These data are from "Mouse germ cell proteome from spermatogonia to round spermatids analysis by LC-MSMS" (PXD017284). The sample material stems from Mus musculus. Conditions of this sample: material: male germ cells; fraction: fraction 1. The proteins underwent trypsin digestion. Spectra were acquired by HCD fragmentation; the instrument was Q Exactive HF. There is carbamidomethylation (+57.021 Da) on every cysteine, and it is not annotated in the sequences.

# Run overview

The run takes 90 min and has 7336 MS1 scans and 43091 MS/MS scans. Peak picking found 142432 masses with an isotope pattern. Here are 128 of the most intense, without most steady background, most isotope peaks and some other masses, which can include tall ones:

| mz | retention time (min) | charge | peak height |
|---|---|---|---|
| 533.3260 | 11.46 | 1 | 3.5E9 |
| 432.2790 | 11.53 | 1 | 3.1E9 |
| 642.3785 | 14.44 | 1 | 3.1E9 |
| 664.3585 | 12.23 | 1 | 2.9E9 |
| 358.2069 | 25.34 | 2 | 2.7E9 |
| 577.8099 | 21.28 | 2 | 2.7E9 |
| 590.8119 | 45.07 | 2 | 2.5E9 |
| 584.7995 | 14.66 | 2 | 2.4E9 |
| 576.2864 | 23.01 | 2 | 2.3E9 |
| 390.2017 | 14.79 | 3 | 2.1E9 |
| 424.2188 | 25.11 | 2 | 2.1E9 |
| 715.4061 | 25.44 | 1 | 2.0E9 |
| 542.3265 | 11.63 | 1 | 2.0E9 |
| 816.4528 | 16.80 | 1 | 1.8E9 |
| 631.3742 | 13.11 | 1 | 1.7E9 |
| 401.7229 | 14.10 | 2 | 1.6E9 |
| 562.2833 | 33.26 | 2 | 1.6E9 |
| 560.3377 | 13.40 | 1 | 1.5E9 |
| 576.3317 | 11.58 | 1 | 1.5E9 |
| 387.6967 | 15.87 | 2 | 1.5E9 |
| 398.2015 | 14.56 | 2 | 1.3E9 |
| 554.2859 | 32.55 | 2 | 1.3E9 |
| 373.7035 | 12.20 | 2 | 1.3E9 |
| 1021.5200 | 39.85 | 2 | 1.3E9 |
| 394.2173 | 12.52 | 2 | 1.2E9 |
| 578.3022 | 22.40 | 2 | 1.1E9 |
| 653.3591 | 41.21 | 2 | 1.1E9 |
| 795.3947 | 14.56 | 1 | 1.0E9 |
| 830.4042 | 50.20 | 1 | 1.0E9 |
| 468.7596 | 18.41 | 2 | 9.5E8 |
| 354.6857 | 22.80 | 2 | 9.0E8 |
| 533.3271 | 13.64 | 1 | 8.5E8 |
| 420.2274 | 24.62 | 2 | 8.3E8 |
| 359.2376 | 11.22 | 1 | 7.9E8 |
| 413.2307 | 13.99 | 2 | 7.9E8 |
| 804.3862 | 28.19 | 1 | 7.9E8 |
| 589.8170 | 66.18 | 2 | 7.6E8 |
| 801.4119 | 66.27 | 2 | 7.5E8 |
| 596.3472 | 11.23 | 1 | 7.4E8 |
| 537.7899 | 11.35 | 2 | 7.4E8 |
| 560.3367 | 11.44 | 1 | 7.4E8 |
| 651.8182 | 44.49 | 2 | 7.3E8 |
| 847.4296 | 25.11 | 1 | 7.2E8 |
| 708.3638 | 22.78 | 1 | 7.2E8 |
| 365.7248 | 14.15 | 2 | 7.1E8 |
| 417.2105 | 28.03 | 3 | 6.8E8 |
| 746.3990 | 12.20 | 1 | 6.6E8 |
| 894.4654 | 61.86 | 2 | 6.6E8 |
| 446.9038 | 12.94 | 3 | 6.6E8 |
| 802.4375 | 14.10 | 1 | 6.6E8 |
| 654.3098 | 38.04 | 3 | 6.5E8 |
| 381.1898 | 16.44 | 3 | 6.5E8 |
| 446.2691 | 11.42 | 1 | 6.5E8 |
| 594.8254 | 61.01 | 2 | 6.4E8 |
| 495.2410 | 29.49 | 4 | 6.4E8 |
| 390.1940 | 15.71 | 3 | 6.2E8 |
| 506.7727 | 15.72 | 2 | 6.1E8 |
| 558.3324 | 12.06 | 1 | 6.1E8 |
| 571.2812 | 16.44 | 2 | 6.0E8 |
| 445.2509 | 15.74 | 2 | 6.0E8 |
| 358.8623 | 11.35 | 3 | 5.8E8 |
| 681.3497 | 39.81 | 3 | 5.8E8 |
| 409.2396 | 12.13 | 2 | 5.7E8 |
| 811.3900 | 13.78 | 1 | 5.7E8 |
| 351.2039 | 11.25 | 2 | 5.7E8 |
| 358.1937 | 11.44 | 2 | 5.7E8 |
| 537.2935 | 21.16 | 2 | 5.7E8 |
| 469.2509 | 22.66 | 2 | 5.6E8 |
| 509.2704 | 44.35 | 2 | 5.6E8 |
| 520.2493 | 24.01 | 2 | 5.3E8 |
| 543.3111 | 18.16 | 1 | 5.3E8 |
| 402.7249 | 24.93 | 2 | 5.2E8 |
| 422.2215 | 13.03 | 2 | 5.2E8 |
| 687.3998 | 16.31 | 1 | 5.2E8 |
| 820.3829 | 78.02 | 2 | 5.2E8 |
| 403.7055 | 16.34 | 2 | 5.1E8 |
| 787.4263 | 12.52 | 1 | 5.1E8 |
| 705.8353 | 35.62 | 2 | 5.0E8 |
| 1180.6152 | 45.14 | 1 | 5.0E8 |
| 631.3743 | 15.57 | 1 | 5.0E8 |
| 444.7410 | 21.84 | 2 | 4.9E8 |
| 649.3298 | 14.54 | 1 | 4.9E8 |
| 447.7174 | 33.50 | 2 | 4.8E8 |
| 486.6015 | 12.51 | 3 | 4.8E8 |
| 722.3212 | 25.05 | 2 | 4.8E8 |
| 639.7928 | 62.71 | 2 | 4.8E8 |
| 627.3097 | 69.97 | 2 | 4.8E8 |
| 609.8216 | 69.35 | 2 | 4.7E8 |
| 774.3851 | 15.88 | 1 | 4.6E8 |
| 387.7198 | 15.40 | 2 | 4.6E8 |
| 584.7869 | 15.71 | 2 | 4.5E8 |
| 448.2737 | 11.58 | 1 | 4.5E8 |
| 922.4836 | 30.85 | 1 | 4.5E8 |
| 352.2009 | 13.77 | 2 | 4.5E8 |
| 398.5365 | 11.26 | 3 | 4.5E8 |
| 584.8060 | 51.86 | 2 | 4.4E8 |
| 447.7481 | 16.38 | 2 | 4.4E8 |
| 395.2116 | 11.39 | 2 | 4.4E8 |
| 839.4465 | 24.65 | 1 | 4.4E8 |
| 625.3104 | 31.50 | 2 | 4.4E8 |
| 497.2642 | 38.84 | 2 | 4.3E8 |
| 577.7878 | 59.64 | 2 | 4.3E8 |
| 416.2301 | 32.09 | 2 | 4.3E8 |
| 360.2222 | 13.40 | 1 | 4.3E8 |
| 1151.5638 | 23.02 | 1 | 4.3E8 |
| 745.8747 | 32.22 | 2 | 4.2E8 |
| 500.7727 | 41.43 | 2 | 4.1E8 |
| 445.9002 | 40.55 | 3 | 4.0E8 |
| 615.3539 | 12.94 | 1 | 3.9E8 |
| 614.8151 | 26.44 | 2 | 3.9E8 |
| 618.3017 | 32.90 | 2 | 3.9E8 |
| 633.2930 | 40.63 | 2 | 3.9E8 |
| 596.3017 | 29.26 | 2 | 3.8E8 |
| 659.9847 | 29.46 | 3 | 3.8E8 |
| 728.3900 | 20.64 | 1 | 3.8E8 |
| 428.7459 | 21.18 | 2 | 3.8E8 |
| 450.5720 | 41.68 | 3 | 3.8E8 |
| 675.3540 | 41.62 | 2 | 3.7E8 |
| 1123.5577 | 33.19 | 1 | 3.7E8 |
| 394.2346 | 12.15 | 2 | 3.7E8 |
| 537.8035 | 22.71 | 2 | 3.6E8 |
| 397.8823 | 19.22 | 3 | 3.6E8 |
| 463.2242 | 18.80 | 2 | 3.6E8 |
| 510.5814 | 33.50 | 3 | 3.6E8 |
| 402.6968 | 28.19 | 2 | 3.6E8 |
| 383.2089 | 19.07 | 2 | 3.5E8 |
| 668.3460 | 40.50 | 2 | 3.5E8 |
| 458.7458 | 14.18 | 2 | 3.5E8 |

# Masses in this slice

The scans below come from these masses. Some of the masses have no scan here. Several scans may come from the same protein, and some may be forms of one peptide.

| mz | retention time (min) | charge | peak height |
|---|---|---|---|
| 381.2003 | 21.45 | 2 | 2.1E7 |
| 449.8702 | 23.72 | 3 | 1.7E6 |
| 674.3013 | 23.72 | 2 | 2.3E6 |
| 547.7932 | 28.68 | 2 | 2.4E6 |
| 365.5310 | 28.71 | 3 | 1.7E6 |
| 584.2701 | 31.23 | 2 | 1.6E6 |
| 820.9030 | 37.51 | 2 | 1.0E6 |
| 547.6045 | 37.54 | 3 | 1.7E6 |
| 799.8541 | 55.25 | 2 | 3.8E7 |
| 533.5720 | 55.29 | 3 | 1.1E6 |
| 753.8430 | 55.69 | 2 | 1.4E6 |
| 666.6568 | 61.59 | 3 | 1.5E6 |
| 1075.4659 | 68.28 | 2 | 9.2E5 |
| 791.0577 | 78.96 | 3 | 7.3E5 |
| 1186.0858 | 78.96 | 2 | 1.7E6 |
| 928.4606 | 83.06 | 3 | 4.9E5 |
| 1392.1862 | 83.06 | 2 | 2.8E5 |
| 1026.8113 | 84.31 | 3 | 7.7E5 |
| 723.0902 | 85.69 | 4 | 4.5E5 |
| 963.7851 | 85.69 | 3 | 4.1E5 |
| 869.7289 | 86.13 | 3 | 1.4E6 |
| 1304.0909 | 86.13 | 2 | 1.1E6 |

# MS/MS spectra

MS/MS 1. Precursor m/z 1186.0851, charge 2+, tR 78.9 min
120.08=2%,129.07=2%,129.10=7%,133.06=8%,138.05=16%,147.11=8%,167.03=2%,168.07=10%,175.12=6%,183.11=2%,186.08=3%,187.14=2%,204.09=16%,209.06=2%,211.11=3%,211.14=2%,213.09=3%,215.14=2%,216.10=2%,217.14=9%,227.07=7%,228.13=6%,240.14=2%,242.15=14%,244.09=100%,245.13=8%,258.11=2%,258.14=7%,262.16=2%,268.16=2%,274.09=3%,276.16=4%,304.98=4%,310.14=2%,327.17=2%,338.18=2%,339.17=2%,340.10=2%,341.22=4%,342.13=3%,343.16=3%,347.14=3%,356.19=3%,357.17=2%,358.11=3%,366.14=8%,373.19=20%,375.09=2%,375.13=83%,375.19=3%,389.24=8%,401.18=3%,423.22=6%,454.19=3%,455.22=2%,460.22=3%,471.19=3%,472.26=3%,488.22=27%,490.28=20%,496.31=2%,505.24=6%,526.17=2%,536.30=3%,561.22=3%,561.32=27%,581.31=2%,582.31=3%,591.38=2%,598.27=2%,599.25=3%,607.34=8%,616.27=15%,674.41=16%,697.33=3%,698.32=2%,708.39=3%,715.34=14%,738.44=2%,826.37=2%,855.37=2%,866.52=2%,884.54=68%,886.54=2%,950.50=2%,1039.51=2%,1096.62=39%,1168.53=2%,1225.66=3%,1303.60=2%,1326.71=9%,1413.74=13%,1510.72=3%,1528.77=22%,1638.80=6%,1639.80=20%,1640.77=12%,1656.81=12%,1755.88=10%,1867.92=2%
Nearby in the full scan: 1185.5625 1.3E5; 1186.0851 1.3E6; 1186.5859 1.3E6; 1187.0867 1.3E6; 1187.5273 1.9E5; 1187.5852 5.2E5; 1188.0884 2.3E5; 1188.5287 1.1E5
Labelled peaks: 129.10 -> y1-18; 147.11 -> y1; 187.14 -> TL-28 internal; 211.14 -> PL internal; 213.09 -> PD internal; 215.14 -> TL internal; 216.10 -> a2; 217.14 -> ML-28 internal; 227.07 -> b2-17; 228.13 -> QV internal; 242.15 -> LQ internal; 244.09 -> b2; 245.13 -> ML internal; 258.14 -> y2-18; 276.16 -> y2; 310.14 -> PDP internal; 341.22 -> LQV internal; 342.13 -> EPD internal; 343.16 -> VQN(+0.98) internal; 347.14 -> a3; 356.19 -> QVQ internal; 358.11 -> b3-17; 373.19 -> QML internal; 375.13 -> b3; 389.24 -> y3; 423.22 -> PDPL internal; 460.22 -> a4; 471.19 -> b4-17; 472.26 -> MLQV internal; 488.22 -> b4; 490.28 -> y4; 496.31 -> PLLAT internal; 536.30 -> PDPLL internal; 561.32 -> y5; 598.27 -> b5-18; 599.25 -> b5-17; 607.34 -> PDPLLA internal; 616.27 -> b5; 674.41 -> y6; 697.33 -> b6-18; 698.32 -> b6-17; 715.34 -> b6; 826.37 -> b7-17; 866.52 -> y8-18; 884.54 -> y8; 1096.62 -> y10; 1225.66 -> y11; 1326.71 -> y12; 1413.74 -> y13; 1528.77 -> y14; 1638.80 -> y15-18; 1639.80 -> y15-17; 1656.81 -> y15; 1755.88 -> y16
Putative IDs:
1. DQMLQVQN(+0.98)STEPDPLLATLEK [99%]

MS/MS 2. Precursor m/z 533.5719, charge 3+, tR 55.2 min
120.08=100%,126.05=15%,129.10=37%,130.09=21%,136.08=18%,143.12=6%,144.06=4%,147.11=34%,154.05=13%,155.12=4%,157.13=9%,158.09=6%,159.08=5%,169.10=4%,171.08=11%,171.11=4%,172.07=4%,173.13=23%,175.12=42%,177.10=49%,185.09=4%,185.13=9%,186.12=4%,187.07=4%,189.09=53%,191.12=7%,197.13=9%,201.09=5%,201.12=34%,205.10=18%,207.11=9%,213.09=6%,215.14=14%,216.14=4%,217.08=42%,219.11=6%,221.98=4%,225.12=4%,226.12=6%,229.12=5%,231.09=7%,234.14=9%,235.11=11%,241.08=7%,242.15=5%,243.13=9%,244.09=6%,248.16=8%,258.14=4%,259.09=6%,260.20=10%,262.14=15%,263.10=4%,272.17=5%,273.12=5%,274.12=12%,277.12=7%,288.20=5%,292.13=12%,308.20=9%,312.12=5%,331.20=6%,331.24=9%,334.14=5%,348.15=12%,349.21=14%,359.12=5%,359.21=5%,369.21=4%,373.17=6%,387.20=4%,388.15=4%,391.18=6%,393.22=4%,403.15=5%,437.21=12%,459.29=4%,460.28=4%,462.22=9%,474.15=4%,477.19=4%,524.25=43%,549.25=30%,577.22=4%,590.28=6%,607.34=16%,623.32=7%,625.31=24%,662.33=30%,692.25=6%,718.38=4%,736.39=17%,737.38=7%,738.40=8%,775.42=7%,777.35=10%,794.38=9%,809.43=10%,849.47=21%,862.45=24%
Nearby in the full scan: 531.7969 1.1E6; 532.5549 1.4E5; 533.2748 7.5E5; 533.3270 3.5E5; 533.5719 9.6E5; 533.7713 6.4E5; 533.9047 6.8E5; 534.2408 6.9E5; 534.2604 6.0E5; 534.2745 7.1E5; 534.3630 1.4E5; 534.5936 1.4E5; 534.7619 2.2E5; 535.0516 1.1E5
Labelled peaks: 120.08 -> Imm-F; 158.09 -> y1-17; 175.12 -> y1; 191.12 -> a2; 219.11 -> b2; 273.12 -> y2-17; 334.14 -> b3; 359.12 -> DQD internal; 437.21 -> y3; 474.15 -> DQDD internal; 524.25 -> y4; 577.22 -> b5; 623.32 -> y5; 692.25 -> b6; 777.35 -> y7-17; 794.38 -> y7
Putative IDs:
1. FADQDDIGNVSFDR [99%]
Apparently also in the isolation window: SELEFEALK [z=2] - 147.11 -> y1; 217.08 -> b2; 260.20 -> y2; 331.24 -> y3; 460.28 -> y4; 607.34 -> y5; 736.39 -> y6; 849.47 -> y7

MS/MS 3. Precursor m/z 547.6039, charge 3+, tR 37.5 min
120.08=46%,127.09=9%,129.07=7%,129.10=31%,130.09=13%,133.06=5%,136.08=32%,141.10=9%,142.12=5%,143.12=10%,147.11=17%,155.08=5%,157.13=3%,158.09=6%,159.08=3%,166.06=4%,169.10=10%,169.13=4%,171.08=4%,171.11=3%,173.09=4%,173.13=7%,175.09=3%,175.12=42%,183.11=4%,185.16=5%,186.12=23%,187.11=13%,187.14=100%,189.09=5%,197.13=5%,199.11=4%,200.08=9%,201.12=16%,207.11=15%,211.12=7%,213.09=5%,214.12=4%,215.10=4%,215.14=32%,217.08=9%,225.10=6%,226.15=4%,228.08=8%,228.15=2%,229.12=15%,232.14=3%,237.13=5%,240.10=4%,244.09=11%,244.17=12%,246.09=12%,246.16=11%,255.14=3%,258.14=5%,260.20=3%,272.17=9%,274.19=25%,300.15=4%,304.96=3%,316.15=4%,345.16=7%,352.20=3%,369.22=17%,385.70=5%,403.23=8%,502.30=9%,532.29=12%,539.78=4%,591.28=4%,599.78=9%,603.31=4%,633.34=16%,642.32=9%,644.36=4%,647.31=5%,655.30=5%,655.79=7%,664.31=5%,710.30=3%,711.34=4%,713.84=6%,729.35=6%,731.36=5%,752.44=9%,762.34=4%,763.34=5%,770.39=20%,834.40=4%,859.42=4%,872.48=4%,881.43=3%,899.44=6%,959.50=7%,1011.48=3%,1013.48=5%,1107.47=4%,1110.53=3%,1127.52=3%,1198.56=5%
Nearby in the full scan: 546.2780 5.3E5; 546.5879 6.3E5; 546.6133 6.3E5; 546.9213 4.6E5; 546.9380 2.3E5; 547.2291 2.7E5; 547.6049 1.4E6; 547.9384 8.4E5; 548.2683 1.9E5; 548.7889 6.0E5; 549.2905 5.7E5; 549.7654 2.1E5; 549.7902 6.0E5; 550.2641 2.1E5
Labelled peaks: 158.09 -> y1-17; 175.12 -> y1; 187.14 -> a2; 197.13 -> b2-18; 215.14 -> b2; 274.19 -> y2; 300.15 -> VEA internal; 385.70 -> y6(2+); 403.23 -> y3; 502.30 -> y4; 591.28 -> y10-17(2+); 599.78 -> y10(2+); 633.34 -> y5; 655.30 -> y11-18(2+); 655.79 -> y11-17(2+); 664.31 -> y11(2+); 713.84 -> y12(2+); 770.39 -> y6; 881.43 -> y7-18; 899.44 -> y7; 1013.48 -> y8; 1127.52 -> y9; 1198.56 -> y10
Putative IDs:
1. TLVEANNEHMVEVR [99%]

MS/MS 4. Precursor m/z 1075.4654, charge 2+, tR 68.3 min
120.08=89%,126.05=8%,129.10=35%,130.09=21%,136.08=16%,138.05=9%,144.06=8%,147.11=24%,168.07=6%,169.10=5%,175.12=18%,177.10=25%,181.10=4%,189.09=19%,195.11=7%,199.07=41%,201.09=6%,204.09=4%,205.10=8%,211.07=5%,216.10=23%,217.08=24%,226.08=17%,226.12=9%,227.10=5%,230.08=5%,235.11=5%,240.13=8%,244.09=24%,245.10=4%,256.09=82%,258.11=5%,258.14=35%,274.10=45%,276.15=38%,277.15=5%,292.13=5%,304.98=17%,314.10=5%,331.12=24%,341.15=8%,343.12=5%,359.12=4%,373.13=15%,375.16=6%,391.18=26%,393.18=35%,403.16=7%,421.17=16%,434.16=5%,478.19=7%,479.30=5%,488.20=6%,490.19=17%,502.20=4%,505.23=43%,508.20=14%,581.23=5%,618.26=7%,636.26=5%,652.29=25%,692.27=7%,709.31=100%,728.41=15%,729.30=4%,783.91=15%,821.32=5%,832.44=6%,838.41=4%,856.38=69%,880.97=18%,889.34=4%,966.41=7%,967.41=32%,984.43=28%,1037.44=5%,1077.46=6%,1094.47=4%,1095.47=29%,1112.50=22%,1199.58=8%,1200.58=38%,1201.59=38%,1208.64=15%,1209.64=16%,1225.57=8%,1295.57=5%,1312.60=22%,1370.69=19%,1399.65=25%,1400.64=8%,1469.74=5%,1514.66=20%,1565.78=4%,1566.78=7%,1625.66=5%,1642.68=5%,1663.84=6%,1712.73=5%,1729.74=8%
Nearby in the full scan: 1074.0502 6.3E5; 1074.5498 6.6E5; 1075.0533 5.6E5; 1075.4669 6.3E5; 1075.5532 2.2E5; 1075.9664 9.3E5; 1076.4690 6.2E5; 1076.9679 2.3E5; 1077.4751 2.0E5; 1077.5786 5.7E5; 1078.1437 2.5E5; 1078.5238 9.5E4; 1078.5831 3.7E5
Labelled peaks: 120.08 -> Imm-F; 129.10 -> y1-18; 130.09 -> y1-17; 147.11 -> y1; 177.10 -> GF-28 internal; 189.09 -> a2; 199.07 -> b2-18; 205.10 -> GF internal; 216.10 -> SQ internal; 217.08 -> b2; 230.08 -> ND internal; 235.11 -> FS internal; 244.09 -> QD internal; 256.09 -> b3-18; 258.14 -> y2-18; 274.10 -> b3; 276.15 -> y2; 292.13 -> GFS internal; 331.12 -> SQD internal; 359.12 -> NDE internal; 391.18 -> y3; 393.18 -> a4; 403.16 -> b4-18; 421.17 -> b4; 434.16 -> GFND internal; 478.19 -> FSQD internal; 488.20 -> y4-17; 490.19 -> b5-18; 505.23 -> y4; 508.20 -> b5; 636.26 -> b6; 652.29 -> y5; 709.31 -> y6; 856.38 -> y7; 967.41 -> y8-17; 984.43 -> y8; 1095.47 -> y9-17; 1112.50 -> y9; 1225.57 -> y10; 1295.57 -> y11-17; 1312.60 -> y11; 1399.65 -> y12; 1514.66 -> y13; 1712.73 -> y15-17; 1729.74 -> y15
Putative IDs:
1. DTGFSQDSSLQQFGFNDEK [99%]

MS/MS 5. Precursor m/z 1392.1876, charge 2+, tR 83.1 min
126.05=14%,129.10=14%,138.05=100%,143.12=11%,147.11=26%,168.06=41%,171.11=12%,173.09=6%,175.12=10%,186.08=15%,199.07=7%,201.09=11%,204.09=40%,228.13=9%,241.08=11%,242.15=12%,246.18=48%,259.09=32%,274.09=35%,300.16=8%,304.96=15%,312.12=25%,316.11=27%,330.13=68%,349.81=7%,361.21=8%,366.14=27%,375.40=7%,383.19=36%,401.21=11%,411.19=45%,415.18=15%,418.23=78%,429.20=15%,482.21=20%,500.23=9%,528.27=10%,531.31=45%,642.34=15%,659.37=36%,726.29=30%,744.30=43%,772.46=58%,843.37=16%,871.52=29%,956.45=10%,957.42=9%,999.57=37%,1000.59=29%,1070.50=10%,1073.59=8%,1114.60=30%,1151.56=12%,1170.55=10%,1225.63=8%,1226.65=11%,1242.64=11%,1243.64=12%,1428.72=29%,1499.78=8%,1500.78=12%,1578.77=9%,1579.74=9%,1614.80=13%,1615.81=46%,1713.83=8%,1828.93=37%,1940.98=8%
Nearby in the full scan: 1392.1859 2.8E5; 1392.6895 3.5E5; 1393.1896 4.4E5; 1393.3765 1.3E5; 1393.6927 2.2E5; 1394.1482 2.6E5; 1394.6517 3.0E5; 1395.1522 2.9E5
Labelled peaks: 129.10 -> y1-18; 143.12 -> AV-28 internal; 147.11 -> y1; 171.11 -> AV internal; 173.09 -> EA-28 internal; 201.09 -> EA internal; 228.13 -> LN internal; 241.08 -> b2-18; 242.15 -> LQ internal; 246.18 -> y2; 259.09 -> b2; 300.16 -> EAV internal; 312.12 -> b3-18; 316.11 -> AED internal; 330.13 -> b3; 361.21 -> y3; 401.21 -> y4-17; 411.19 -> b4-18; 415.18 -> VAED internal; 418.23 -> y4; 429.20 -> b4; 482.21 -> b5-18; 500.23 -> b5; 531.31 -> y5; 642.34 -> y6-17; 659.37 -> y6; 726.29 -> b7-18; 744.30 -> b7; 772.46 -> y7; 843.37 -> b8; 871.52 -> y8; 956.45 -> b9; 999.57 -> y10; 1070.50 -> b10; 1114.60 -> y11; 1151.56 -> b11-18; 1225.63 -> y12-17; 1242.64 -> y12; 1243.64 -> y12 13C; 1428.72 -> y13; 1499.78 -> y14; 1500.78 -> y14 13C; 1614.80 -> y15; 1940.98 -> y18
Putative IDs:
1. EEAVAEDVLNVDAWQDGAVLQIGDVK [99%]

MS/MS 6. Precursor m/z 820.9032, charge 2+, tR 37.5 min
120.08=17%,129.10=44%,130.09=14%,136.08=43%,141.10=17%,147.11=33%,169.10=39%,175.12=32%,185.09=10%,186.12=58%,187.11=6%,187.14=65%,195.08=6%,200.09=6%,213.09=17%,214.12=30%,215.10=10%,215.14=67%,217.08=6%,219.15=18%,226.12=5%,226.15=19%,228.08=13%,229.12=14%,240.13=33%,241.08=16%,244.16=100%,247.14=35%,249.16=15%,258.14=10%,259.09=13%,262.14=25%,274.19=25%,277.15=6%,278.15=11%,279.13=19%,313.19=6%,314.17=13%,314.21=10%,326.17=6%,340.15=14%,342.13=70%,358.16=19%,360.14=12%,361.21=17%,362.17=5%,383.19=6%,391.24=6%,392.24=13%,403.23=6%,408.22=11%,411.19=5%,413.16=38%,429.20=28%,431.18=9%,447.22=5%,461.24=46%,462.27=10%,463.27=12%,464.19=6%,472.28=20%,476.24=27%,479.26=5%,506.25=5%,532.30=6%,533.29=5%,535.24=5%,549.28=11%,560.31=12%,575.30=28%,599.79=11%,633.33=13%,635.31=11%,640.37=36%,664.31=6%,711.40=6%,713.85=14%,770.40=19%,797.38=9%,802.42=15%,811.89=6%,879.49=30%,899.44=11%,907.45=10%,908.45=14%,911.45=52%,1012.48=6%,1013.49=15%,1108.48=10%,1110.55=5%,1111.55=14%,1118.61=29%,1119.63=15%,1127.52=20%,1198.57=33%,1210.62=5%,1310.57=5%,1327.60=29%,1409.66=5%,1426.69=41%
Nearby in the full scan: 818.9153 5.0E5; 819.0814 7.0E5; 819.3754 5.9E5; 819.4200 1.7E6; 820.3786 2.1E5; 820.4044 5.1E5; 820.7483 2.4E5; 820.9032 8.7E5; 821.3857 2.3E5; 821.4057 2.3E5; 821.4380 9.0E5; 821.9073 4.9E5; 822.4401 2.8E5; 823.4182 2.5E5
The same neutral mass as scan 3, at another charge and at about the same time. The peaks in common include scan 3's y6, y7, y8, y9, y10, y10(2+), y11(2+) and y12(2+).
Labelled peaks: 175.12 -> y1; 187.14 -> a2; 215.14 -> b2; 274.19 -> y2; 314.21 -> b3; 403.23 -> y3; 599.79 -> y10(2+); 633.33 -> y5; 664.31 -> y11(2+); 713.85 -> y12(2+); 770.40 -> y6; 811.89 -> precursor-18(2+); 899.44 -> y7; 1013.49 -> y8; 1127.52 -> y9; 1198.57 -> y10; 1310.57 -> y11-17; 1327.60 -> y11; 1409.66 -> y12-17; 1426.69 -> y12
Putative IDs:
1. TLVEANNEHMVEVR [99%]

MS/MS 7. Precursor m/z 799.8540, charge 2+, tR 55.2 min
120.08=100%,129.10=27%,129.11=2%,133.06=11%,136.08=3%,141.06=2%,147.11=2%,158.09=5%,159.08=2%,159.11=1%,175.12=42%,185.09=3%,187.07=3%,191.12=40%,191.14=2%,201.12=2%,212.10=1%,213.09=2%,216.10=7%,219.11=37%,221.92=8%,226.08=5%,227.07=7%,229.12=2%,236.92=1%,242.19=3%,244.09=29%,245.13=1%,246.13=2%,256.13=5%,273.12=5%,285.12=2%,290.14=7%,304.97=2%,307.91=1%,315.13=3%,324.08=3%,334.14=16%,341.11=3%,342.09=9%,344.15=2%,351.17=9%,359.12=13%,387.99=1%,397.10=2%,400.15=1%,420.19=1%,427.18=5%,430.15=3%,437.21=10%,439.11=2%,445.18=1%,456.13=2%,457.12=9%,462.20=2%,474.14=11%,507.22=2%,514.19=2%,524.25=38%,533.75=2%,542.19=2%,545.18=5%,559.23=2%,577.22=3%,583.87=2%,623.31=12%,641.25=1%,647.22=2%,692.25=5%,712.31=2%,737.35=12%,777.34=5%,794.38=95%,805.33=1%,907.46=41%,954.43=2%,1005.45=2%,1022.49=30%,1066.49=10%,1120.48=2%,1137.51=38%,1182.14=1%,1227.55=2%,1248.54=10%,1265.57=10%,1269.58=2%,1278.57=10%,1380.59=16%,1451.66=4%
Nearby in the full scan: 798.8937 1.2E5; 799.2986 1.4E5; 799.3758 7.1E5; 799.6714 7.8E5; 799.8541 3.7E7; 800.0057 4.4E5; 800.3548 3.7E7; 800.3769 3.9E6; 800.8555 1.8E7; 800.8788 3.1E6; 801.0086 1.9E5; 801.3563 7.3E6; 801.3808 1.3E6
Same neutral mass as scan 2, in a different charge state and at about the same time. Shared peaks include that scan's b3, b5, b6, y1, y3, y4, y5 and y7.
Labelled peaks: 120.08 -> Imm-F; 129.11 -> Imm-R; 158.09 -> y1-17; 159.08 -> AD-28 internal; 175.12 -> y1; 187.07 -> AD internal; 191.12 -> a2; 201.12 -> DI-28 internal; 216.10 -> DQ-28 internal; 219.11 -> b2; 229.12 -> DI internal; 244.09 -> DQ internal; 273.12 -> y2-17; 290.14 -> y2; 315.13 -> ADQ internal; 334.14 -> b3; 344.15 -> DDI internal; 359.12 -> DQD internal; 430.15 -> ADQD internal; 437.21 -> y3; 462.20 -> b4; 474.14 -> DQDD internal; 507.22 -> y4-17; 524.25 -> y4; 577.22 -> b5; 623.31 -> y5; 692.25 -> b6; 737.35 -> y6; 777.34 -> y7-17; 794.38 -> y7; 805.33 -> b7; 907.46 -> y8; 1022.49 -> y9; 1120.48 -> y10-17; 1137.51 -> y10; 1248.54 -> y11-17; 1265.57 -> y11; 1380.59 -> y12
Putative IDs:
1. FADQDDIGNVSFDR [99%]

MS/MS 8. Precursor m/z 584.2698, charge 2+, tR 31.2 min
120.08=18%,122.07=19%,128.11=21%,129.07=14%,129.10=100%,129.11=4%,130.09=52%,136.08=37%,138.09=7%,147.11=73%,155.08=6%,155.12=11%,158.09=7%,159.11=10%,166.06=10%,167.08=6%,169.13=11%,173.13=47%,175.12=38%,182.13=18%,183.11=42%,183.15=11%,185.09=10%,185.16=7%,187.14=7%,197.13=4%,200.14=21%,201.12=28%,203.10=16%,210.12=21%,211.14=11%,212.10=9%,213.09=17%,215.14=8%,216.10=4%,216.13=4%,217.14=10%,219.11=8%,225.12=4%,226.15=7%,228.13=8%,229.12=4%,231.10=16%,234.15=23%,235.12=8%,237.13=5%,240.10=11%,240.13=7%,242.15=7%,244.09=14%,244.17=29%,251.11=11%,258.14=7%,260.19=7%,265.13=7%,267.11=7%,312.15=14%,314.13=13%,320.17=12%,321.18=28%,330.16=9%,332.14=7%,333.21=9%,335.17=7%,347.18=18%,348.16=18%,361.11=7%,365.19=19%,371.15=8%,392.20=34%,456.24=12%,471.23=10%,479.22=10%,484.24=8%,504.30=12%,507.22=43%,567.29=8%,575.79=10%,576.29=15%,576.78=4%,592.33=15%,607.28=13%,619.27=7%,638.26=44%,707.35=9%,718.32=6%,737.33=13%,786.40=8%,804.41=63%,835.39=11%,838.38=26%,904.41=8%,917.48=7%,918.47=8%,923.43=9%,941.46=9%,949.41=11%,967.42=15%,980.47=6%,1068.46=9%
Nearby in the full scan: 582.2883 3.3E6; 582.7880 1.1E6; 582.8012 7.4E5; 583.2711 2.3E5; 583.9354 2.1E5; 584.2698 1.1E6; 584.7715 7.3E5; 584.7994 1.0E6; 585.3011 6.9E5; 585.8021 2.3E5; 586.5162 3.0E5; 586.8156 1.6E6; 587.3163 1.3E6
Labelled peaks: 129.10 -> y1-18; 130.09 -> y1-17; 147.11 -> y1; 173.13 -> a2; 183.11 -> b2-18; 201.12 -> b2; 312.15 -> b3-18; 335.17 -> y3; 361.11 -> MN(+0.98)GG internal; 392.20 -> y4; 507.22 -> y5; 638.26 -> y6; 737.33 -> y7; 838.38 -> y8; 949.41 -> y9-18; 967.42 -> y9; 1068.46 -> y10
Putative IDs:
1. VTETVMN(+0.98)GGMK [99%]

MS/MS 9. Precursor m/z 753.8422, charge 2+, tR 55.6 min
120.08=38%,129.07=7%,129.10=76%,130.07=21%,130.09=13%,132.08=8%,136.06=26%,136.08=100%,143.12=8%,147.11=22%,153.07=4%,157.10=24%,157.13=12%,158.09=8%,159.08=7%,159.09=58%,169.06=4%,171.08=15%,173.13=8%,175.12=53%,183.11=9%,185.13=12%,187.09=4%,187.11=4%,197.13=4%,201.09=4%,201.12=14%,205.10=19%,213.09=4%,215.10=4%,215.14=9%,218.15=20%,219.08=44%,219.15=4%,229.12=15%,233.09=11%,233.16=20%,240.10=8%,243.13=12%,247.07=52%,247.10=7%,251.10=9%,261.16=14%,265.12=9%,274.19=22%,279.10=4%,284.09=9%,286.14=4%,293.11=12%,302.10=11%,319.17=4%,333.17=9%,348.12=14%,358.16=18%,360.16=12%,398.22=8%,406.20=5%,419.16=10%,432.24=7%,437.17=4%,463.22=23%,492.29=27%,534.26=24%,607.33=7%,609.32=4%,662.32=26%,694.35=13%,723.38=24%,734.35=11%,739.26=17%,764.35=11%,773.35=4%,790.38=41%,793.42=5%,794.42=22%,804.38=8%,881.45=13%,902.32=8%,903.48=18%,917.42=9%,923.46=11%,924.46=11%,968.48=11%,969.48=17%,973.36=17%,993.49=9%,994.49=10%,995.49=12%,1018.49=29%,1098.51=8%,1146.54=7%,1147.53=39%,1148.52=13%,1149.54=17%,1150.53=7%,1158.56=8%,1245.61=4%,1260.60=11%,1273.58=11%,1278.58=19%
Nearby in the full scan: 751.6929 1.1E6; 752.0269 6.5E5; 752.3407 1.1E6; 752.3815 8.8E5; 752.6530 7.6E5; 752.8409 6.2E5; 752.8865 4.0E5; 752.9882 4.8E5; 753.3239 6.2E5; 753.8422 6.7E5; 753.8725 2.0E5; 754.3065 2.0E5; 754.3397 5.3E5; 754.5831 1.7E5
Labelled peaks: 158.09 -> y1-17; 175.12 -> y1; 219.08 -> a2; 247.07 -> b2; 319.17 -> y3; 358.16 -> IED internal; 360.16 -> b3; 406.20 -> y4; 463.22 -> y5; 534.26 -> y6; 662.32 -> y7; 773.35 -> y8-17; 790.38 -> y8; 903.48 -> y9; 1018.49 -> y10; 1147.53 -> y11; 1260.60 -> y12
Putative IDs:
1. DMIEDIQQAGSGSR [99%]

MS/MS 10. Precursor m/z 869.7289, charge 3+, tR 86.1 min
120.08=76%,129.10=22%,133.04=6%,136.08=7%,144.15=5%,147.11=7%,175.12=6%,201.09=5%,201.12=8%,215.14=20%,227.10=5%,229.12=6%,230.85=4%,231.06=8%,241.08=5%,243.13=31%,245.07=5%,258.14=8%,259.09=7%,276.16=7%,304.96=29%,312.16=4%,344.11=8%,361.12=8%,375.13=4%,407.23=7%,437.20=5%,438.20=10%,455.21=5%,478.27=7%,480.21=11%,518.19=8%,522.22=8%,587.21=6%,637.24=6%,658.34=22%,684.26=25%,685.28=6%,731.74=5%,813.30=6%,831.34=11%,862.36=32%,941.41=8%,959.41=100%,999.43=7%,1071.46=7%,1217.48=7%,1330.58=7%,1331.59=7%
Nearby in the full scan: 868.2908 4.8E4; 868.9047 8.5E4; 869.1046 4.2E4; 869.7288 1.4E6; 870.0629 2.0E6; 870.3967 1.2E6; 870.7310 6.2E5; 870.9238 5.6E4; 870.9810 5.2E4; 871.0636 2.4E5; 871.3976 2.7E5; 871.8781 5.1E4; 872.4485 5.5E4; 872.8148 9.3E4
Labelled peaks: 120.08 -> Imm-F; 129.10 -> y1-18; 133.04 -> Imm-C(cam); 147.11 -> y1; 201.09 -> b2; 201.12 -> DL-28 internal; 215.14 -> LE-28 internal; 227.10 -> EP internal; 229.12 -> DL internal; 241.08 -> EE-18 internal; 243.13 -> LE internal; 245.07 -> ED internal; 258.14 -> y2-18; 259.09 -> EE internal; 276.16 -> y2; 361.12 -> b3; 375.13 -> QDM internal; 438.20 -> PPQD internal; 480.21 -> y8(2+); 518.19 -> CLED internal; 522.22 -> y4; 587.21 -> PQDMD internal; 637.24 -> y5; 684.26 -> PPQDMD internal; 831.34 -> b7; 862.36 -> y7; 941.41 -> y8-18; 959.41 -> y8; 999.43 -> b9-18; 1217.48 -> y10; 1330.58 -> y11; 1331.59 -> y11 13C
Putative IDs:
1. AECLEDLVSFIIEEPPQDMDEK [99%]

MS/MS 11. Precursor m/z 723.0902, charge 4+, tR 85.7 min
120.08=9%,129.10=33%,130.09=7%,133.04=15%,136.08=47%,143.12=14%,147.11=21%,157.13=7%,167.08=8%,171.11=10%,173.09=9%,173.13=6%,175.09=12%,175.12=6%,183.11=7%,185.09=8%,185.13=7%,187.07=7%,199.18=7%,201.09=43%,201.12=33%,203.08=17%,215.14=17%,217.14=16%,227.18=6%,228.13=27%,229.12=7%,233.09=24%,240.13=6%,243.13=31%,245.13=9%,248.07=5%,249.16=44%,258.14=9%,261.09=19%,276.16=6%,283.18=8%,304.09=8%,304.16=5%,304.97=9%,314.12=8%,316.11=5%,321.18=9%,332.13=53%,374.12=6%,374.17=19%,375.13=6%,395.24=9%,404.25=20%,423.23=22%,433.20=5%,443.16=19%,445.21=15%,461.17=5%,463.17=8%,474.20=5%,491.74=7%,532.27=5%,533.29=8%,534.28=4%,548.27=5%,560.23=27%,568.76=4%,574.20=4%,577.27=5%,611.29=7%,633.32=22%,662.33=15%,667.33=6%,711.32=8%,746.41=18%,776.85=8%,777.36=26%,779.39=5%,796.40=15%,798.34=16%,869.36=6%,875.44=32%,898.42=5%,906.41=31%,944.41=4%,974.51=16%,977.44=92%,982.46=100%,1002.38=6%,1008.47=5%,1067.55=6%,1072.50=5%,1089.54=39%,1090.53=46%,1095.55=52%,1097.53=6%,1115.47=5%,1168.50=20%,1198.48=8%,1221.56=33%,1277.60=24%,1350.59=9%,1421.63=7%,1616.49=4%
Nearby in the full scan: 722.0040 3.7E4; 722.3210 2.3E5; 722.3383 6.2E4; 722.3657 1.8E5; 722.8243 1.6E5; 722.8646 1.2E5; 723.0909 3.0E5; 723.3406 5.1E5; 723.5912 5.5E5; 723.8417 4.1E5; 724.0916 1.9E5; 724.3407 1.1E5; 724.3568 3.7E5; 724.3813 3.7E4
Labelled peaks: 120.08 -> Imm-F; 129.10 -> y1-18; 130.09 -> y1-17; 147.11 -> y1; 157.13 -> a2; 185.13 -> b2; 258.14 -> y2-18; 276.16 -> y2; 314.12 -> EMA-18 internal; 316.11 -> EAD internal; 332.13 -> EMA internal; 374.12 -> EDE internal; 374.17 -> PFE internal; 395.24 -> a4; 404.25 -> y3; 423.23 -> b4; 445.21 -> PFEA internal; 461.17 -> EMAE internal; 463.17 -> MAEM internal; 491.74 -> b9(2+); 533.29 -> y4; 548.27 -> b10(2+); 560.23 -> PFEAD internal; 611.29 -> y10(2+); 662.33 -> y5; 711.32 -> y12(2+); 776.85 -> y13(2+); 777.36 -> y6; 796.40 -> b7; 906.41 -> y7; 977.44 -> y8; 982.46 -> b9; 1067.55 -> a10; 1072.50 -> y9-18; 1090.53 -> y9; 1095.55 -> b10; 1221.56 -> y10; 1350.59 -> y11; 1421.63 -> y12
Putative IDs:
1. LATHPFEADLLEMAEMIAEDEEKEK [99%]

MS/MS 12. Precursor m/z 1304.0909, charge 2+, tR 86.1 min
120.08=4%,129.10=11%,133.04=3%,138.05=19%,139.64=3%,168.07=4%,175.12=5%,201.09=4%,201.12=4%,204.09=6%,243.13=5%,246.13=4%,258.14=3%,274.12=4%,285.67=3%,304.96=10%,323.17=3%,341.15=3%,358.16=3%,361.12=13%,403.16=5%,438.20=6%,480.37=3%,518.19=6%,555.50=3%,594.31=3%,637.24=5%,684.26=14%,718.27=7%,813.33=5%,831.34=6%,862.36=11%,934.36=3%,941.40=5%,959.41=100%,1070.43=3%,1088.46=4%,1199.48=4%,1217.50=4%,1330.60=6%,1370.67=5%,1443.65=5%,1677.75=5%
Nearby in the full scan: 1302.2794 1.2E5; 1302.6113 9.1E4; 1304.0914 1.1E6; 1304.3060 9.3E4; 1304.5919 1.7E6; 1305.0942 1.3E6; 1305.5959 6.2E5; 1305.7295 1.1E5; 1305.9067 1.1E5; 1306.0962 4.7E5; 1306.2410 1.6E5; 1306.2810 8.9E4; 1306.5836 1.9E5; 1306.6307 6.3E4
The same neutral mass as scan 10, at another charge and at about the same time. Recurring here: that scan's b2, b3, y5, y7, y8, y10 and y11.
Labelled peaks: 120.08 -> Imm-F; 129.10 -> y1-18; 133.04 -> Imm-C(cam); 201.09 -> b2; 243.13 -> LE internal; 246.13 -> CL-28 internal; 258.14 -> y2-18; 274.12 -> CL internal; 323.17 -> PPQ internal; 341.15 -> PQD internal; 358.16 -> LED internal; 361.12 -> b3; 403.16 -> ECL internal; 438.20 -> PPQD internal; 518.19 -> CLED internal; 637.24 -> y5; 684.26 -> PPQDMD internal; 718.27 -> b6; 813.33 -> b7-18; 862.36 -> y7; 941.40 -> y8-18; 959.41 -> y8; 1070.43 -> y9-18; 1088.46 -> y9; 1199.48 -> y10-18; 1217.50 -> y10; 1330.60 -> y11; 1443.65 -> y12; 1677.75 -> y14
Putative IDs:
1. AECLEDLVSFIIEEPPQDMDEK [99%]

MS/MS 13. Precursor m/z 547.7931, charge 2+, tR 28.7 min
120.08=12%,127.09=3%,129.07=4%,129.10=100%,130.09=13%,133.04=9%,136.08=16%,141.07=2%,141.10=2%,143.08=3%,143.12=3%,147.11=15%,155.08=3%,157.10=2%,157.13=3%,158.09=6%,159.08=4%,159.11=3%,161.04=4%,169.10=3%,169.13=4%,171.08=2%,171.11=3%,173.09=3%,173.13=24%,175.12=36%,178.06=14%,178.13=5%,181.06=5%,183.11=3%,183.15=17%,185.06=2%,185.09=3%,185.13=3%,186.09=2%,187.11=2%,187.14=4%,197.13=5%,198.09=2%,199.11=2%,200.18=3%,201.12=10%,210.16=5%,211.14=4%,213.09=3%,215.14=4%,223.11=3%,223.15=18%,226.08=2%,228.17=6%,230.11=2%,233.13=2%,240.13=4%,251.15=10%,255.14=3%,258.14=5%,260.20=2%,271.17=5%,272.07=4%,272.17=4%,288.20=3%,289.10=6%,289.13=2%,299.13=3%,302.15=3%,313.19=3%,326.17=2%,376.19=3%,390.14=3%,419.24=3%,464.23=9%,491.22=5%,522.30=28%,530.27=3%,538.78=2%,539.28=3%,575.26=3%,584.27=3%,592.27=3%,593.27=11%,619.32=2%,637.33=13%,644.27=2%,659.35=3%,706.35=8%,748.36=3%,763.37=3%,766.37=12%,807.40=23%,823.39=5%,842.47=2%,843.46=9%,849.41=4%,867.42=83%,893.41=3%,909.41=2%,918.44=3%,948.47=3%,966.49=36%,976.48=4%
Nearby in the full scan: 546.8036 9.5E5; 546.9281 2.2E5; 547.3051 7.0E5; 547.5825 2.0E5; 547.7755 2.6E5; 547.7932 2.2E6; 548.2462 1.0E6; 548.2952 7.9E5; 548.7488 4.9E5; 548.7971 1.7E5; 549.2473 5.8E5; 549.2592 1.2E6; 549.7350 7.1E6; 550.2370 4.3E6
Labelled peaks: 120.08 -> Imm-F; 158.09 -> y1-17; 175.12 -> y1; 200.18 -> a2; 210.16 -> b2-18; 211.14 -> b2-17; 228.17 -> b2; 271.17 -> y2-17; 288.20 -> y2; 522.30 -> y4; 538.78 -> precursor-18(2+); 539.28 -> precursor-17(2+); 619.32 -> y5-18; 637.33 -> y5; 748.36 -> y6-18; 766.37 -> y6; 849.41 -> y7-18; 867.42 -> y7; 966.49 -> y8
Putative IDs:
1. KVTEDSFIR [99%]

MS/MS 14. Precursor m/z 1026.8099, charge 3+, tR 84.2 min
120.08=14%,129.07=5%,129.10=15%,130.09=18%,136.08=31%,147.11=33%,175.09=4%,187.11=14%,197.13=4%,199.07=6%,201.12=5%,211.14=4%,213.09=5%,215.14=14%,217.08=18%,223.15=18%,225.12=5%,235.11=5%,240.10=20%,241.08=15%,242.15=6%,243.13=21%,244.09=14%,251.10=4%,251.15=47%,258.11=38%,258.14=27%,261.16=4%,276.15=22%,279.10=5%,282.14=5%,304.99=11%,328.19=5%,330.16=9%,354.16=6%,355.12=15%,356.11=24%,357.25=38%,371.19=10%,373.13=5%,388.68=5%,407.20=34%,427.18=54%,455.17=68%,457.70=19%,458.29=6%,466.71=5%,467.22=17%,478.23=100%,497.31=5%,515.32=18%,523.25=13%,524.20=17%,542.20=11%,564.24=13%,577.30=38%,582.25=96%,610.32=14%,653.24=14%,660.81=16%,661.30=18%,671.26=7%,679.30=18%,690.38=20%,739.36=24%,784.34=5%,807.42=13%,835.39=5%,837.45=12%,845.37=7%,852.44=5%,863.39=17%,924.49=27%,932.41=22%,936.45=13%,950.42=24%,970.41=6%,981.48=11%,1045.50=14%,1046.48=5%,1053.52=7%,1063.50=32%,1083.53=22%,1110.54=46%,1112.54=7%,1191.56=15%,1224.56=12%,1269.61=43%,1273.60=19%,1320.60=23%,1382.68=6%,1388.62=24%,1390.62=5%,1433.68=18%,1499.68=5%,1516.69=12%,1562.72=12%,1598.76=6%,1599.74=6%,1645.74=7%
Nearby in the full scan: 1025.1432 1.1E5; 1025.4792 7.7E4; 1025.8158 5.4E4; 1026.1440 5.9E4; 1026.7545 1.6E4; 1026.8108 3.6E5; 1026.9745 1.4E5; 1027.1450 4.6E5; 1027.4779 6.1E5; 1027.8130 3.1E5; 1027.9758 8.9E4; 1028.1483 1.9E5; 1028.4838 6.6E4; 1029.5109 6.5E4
Labelled peaks: 120.08 -> Imm-F; 129.10 -> y1-18; 130.09 -> y1-17; 136.08 -> Imm-Y; 147.11 -> y1; 199.07 -> SE-18 internal; 201.12 -> LS internal; 213.09 -> DP internal; 215.14 -> EL-28 internal; 217.08 -> SE internal; 223.15 -> a2; 225.12 -> EL-18 internal; 235.11 -> SF internal; 240.10 -> QE-18 internal; 242.15 -> LQ internal; 243.13 -> EL internal; 244.09 -> QD internal; 251.10 -> DY-28 internal; 251.15 -> b2; 258.11 -> QE internal; 258.14 -> y2-18; 261.16 -> FL internal; 276.15 -> y2; 279.10 -> DY internal; 282.14 -> PPS internal; 330.16 -> LSE internal; 355.12 -> EQD-18 internal; 373.13 -> EQD internal; 388.68 -> b7(2+); 407.20 -> y3; 466.71 -> b9-18(2+); 467.22 -> b4; 478.23 -> y4; 523.25 -> b10-18(2+); 564.24 -> b5-18; 577.30 -> y5; 582.25 -> b5; 610.32 -> PPSSLQ internal; 660.81 -> b12(2+); 661.30 -> b12(2+) 13C; 679.30 -> b6; 690.38 -> y6; 835.39 -> a8; 837.45 -> y7; 845.37 -> b8-18; 863.39 -> b8; 924.49 -> y8; 932.41 -> b9-18; 950.42 -> b9; 1045.50 -> b10-18; 1053.52 -> y9; 1063.50 -> b10; 1110.54 -> y10; 1191.56 -> b11; 1273.60 -> y11; 1320.60 -> b12; 1388.62 -> y12; 1433.68 -> b13; 1499.68 -> y13-17; 1516.69 -> y13; 1562.72 -> b14; 1645.74 -> y14
Putative IDs:
1. HLSEDPPSSLQELEQDYGESFLVAMEK [99%]

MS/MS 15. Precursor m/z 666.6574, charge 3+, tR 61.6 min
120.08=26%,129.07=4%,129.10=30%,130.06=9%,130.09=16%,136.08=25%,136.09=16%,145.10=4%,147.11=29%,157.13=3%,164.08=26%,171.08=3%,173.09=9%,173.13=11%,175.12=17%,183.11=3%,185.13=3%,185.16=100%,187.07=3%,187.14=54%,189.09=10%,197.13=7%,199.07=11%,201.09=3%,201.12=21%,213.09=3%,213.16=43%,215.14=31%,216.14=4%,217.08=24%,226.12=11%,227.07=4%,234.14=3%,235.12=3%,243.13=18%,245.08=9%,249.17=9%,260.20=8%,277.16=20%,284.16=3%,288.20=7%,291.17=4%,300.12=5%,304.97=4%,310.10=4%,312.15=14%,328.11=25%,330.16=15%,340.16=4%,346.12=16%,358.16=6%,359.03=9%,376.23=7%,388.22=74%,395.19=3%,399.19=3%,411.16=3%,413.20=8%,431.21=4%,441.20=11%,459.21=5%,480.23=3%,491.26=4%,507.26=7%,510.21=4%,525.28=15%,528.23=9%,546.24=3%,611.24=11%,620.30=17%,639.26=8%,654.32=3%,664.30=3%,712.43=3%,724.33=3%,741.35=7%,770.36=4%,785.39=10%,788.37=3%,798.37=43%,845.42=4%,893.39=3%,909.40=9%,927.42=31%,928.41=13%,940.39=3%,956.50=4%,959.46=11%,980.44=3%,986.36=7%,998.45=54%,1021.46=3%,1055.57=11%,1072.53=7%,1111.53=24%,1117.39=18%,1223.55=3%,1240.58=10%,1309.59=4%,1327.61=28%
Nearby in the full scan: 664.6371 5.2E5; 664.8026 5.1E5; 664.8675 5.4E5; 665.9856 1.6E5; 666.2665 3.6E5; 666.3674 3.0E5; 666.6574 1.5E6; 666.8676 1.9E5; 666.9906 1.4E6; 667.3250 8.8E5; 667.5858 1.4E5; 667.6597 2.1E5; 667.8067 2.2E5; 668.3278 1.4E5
Labelled peaks: 129.10 -> y1-18; 130.09 -> y1-17; 147.11 -> y1; 157.13 -> LA-28 internal; 173.09 -> AE-28 internal; 173.13 -> LS-28 internal; 183.11 -> LS-18 internal; 185.13 -> LA internal; 185.16 -> a2; 187.07 -> EG internal; 187.14 -> TL-28 internal; 189.09 -> DT-28 internal; 197.13 -> TL-18 internal; 199.07 -> DT-18 internal; 201.09 -> AE internal; 201.12 -> LS internal; 213.16 -> b2; 215.14 -> TL internal; 216.14 -> y2-18; 217.08 -> DT internal; 227.07 -> ED-18 internal; 234.14 -> y2; 235.12 -> HP internal; 243.13 -> LE internal; 245.08 -> ED internal; 291.17 -> y3; 312.15 -> DTL-18 internal; 328.11 -> EDT-18 internal; 330.16 -> DTL internal; 346.12 -> EDT internal; 358.16 -> LED internal; 388.22 -> y4; 411.16 -> GSEH internal; 431.21 -> TLSE internal; 459.21 -> LEDT internal; 507.26 -> y5-18; 525.28 -> y5; 654.32 -> y6; 664.30 -> y13(2+); 724.33 -> y7-17; 741.35 -> y7; 798.37 -> y8; 909.40 -> y9-18; 927.42 -> y9; 980.44 -> y10-18; 998.45 -> y10; 1111.53 -> y11; 1223.55 -> y12-17; 1240.58 -> y12; 1309.59 -> y13-18; 1327.61 -> y13
Putative IDs:
1. VLEDTLSELAEGSEHPGSK [99%]

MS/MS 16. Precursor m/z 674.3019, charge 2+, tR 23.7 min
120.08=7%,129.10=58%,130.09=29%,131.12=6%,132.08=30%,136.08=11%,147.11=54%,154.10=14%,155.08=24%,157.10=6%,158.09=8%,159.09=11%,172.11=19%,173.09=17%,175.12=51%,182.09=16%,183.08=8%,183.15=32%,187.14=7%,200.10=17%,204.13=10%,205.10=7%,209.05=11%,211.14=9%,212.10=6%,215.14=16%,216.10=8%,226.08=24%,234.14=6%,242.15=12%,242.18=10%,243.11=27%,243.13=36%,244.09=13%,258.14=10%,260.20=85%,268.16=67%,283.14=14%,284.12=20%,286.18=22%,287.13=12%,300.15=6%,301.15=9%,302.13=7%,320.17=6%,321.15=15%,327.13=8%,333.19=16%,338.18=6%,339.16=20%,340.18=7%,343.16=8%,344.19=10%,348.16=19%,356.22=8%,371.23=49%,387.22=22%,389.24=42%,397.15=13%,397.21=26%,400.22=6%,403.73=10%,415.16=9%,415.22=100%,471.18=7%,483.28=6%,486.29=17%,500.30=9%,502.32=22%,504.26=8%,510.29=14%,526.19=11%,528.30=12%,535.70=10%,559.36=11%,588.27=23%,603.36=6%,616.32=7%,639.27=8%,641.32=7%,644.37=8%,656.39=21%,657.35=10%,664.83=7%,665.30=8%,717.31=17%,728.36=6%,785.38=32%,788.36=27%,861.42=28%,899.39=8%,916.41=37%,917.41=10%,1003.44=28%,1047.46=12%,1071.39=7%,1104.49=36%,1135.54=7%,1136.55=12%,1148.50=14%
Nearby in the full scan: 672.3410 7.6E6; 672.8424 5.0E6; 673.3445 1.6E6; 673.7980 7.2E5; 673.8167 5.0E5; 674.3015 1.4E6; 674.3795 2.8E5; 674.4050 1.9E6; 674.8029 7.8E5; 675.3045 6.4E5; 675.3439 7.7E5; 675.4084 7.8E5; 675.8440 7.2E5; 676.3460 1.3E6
Labelled peaks: 129.10 -> y1-18; 130.09 -> y1-17; 147.11 -> y1; 172.11 -> a2; 182.09 -> b2-18; 183.08 -> b2-17; 200.10 -> b2; 242.18 -> y2-18; 260.20 -> y2; 283.14 -> b3-18; 284.12 -> b3-17; 301.15 -> b3; 371.23 -> y3-18; 389.24 -> y3; 397.15 -> GSHD internal; 415.16 -> b4-17; 471.18 -> b9-18(2+); 504.26 -> y4; 535.70 -> b10-18(2+); 641.32 -> y5; 665.30 -> precursor-18(2+); 728.36 -> y6; 785.38 -> y7; 899.39 -> y8-17; 916.41 -> y8; 1047.46 -> y9; 1071.39 -> b10-17; 1148.50 -> y10
Putative IDs:
1. QATMMGSHDELK [99%]

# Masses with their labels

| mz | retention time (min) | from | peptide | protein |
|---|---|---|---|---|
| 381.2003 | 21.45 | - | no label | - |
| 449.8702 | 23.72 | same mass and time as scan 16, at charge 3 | QATMMGSHDELK | Polr1a |
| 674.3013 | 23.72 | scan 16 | QATMMGSHDELK | Polr1a |
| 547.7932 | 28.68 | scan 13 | KVTEDSFIR | Pde12 |
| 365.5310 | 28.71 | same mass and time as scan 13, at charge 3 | KVTEDSFIR | Pde12 |
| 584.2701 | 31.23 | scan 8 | VTETVMN(+0.98)GGMK | Ppp6r3 |
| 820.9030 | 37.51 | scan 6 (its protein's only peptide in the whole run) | TLVEANNEHMVEVR | Kdm6a (rests on one peptide) |
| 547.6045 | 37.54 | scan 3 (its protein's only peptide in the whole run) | TLVEANNEHMVEVR | Kdm6a (rests on one peptide) |
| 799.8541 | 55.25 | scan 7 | FADQDDIGNVSFDR | Ppp6r3 |
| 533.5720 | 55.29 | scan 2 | FADQDDIGNVSFDR | Ppp6r3 |
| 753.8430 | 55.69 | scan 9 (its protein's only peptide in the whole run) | DMIEDIQQAGSGSR | Casp9 (rests on one peptide) |
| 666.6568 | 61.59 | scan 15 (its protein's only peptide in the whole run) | VLEDTLSELAEGSEHPGSK | Cabin1 (rests on one peptide) |
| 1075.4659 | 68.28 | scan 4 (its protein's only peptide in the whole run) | DTGFSQDSSLQQFGFNDEK | Ppp6r3 (rests on one peptide) |
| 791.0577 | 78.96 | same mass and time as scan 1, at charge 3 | DQMLQVQN(+0.98)STEPDPLLATLEK | Ppp6r3 |
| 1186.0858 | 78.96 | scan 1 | DQMLQVQN(+0.98)STEPDPLLATLEK | Ppp6r3 |
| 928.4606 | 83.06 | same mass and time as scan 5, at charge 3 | EEAVAEDVLNVDAWQDGAVLQIGDVK | Pde12 |
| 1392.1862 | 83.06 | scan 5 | EEAVAEDVLNVDAWQDGAVLQIGDVK | Pde12 |
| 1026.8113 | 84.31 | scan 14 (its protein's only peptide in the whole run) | HLSEDPPSSLQELEQDYGESFLVAMEK | Tinf2 (rests on one peptide) |
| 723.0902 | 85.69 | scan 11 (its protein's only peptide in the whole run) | LATHPFEADLLEMAEMIAEDEEKEK | Zmym4 (rests on one peptide) |
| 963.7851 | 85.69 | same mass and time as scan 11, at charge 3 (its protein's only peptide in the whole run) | LATHPFEADLLEMAEMIAEDEEKEK | Zmym4 (rests on one peptide) |
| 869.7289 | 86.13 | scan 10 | AECLEDLVSFIIEEPPQDMDEK | Ppp6r3 |
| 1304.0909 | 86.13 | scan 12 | AECLEDLVSFIIEEPPQDMDEK | Ppp6r3 |

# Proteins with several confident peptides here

- Scans 1, 2, 7, 8, 10 and 12: 4 peptides of Serine/threonine-protein phosphatase 6 regulatory subunit 3 (Ppp6r3, Q922D4). These scans cover residues 51-72, 224-244, 540-553 and 760-770 of its 844 residues.
- Scans 5 and 13: 2 peptides of 2',5'-phosphodiesterase 12 (Pde12, Q3TIU4). These scans cover residues 128-153 and 287-295 of its 608 residues.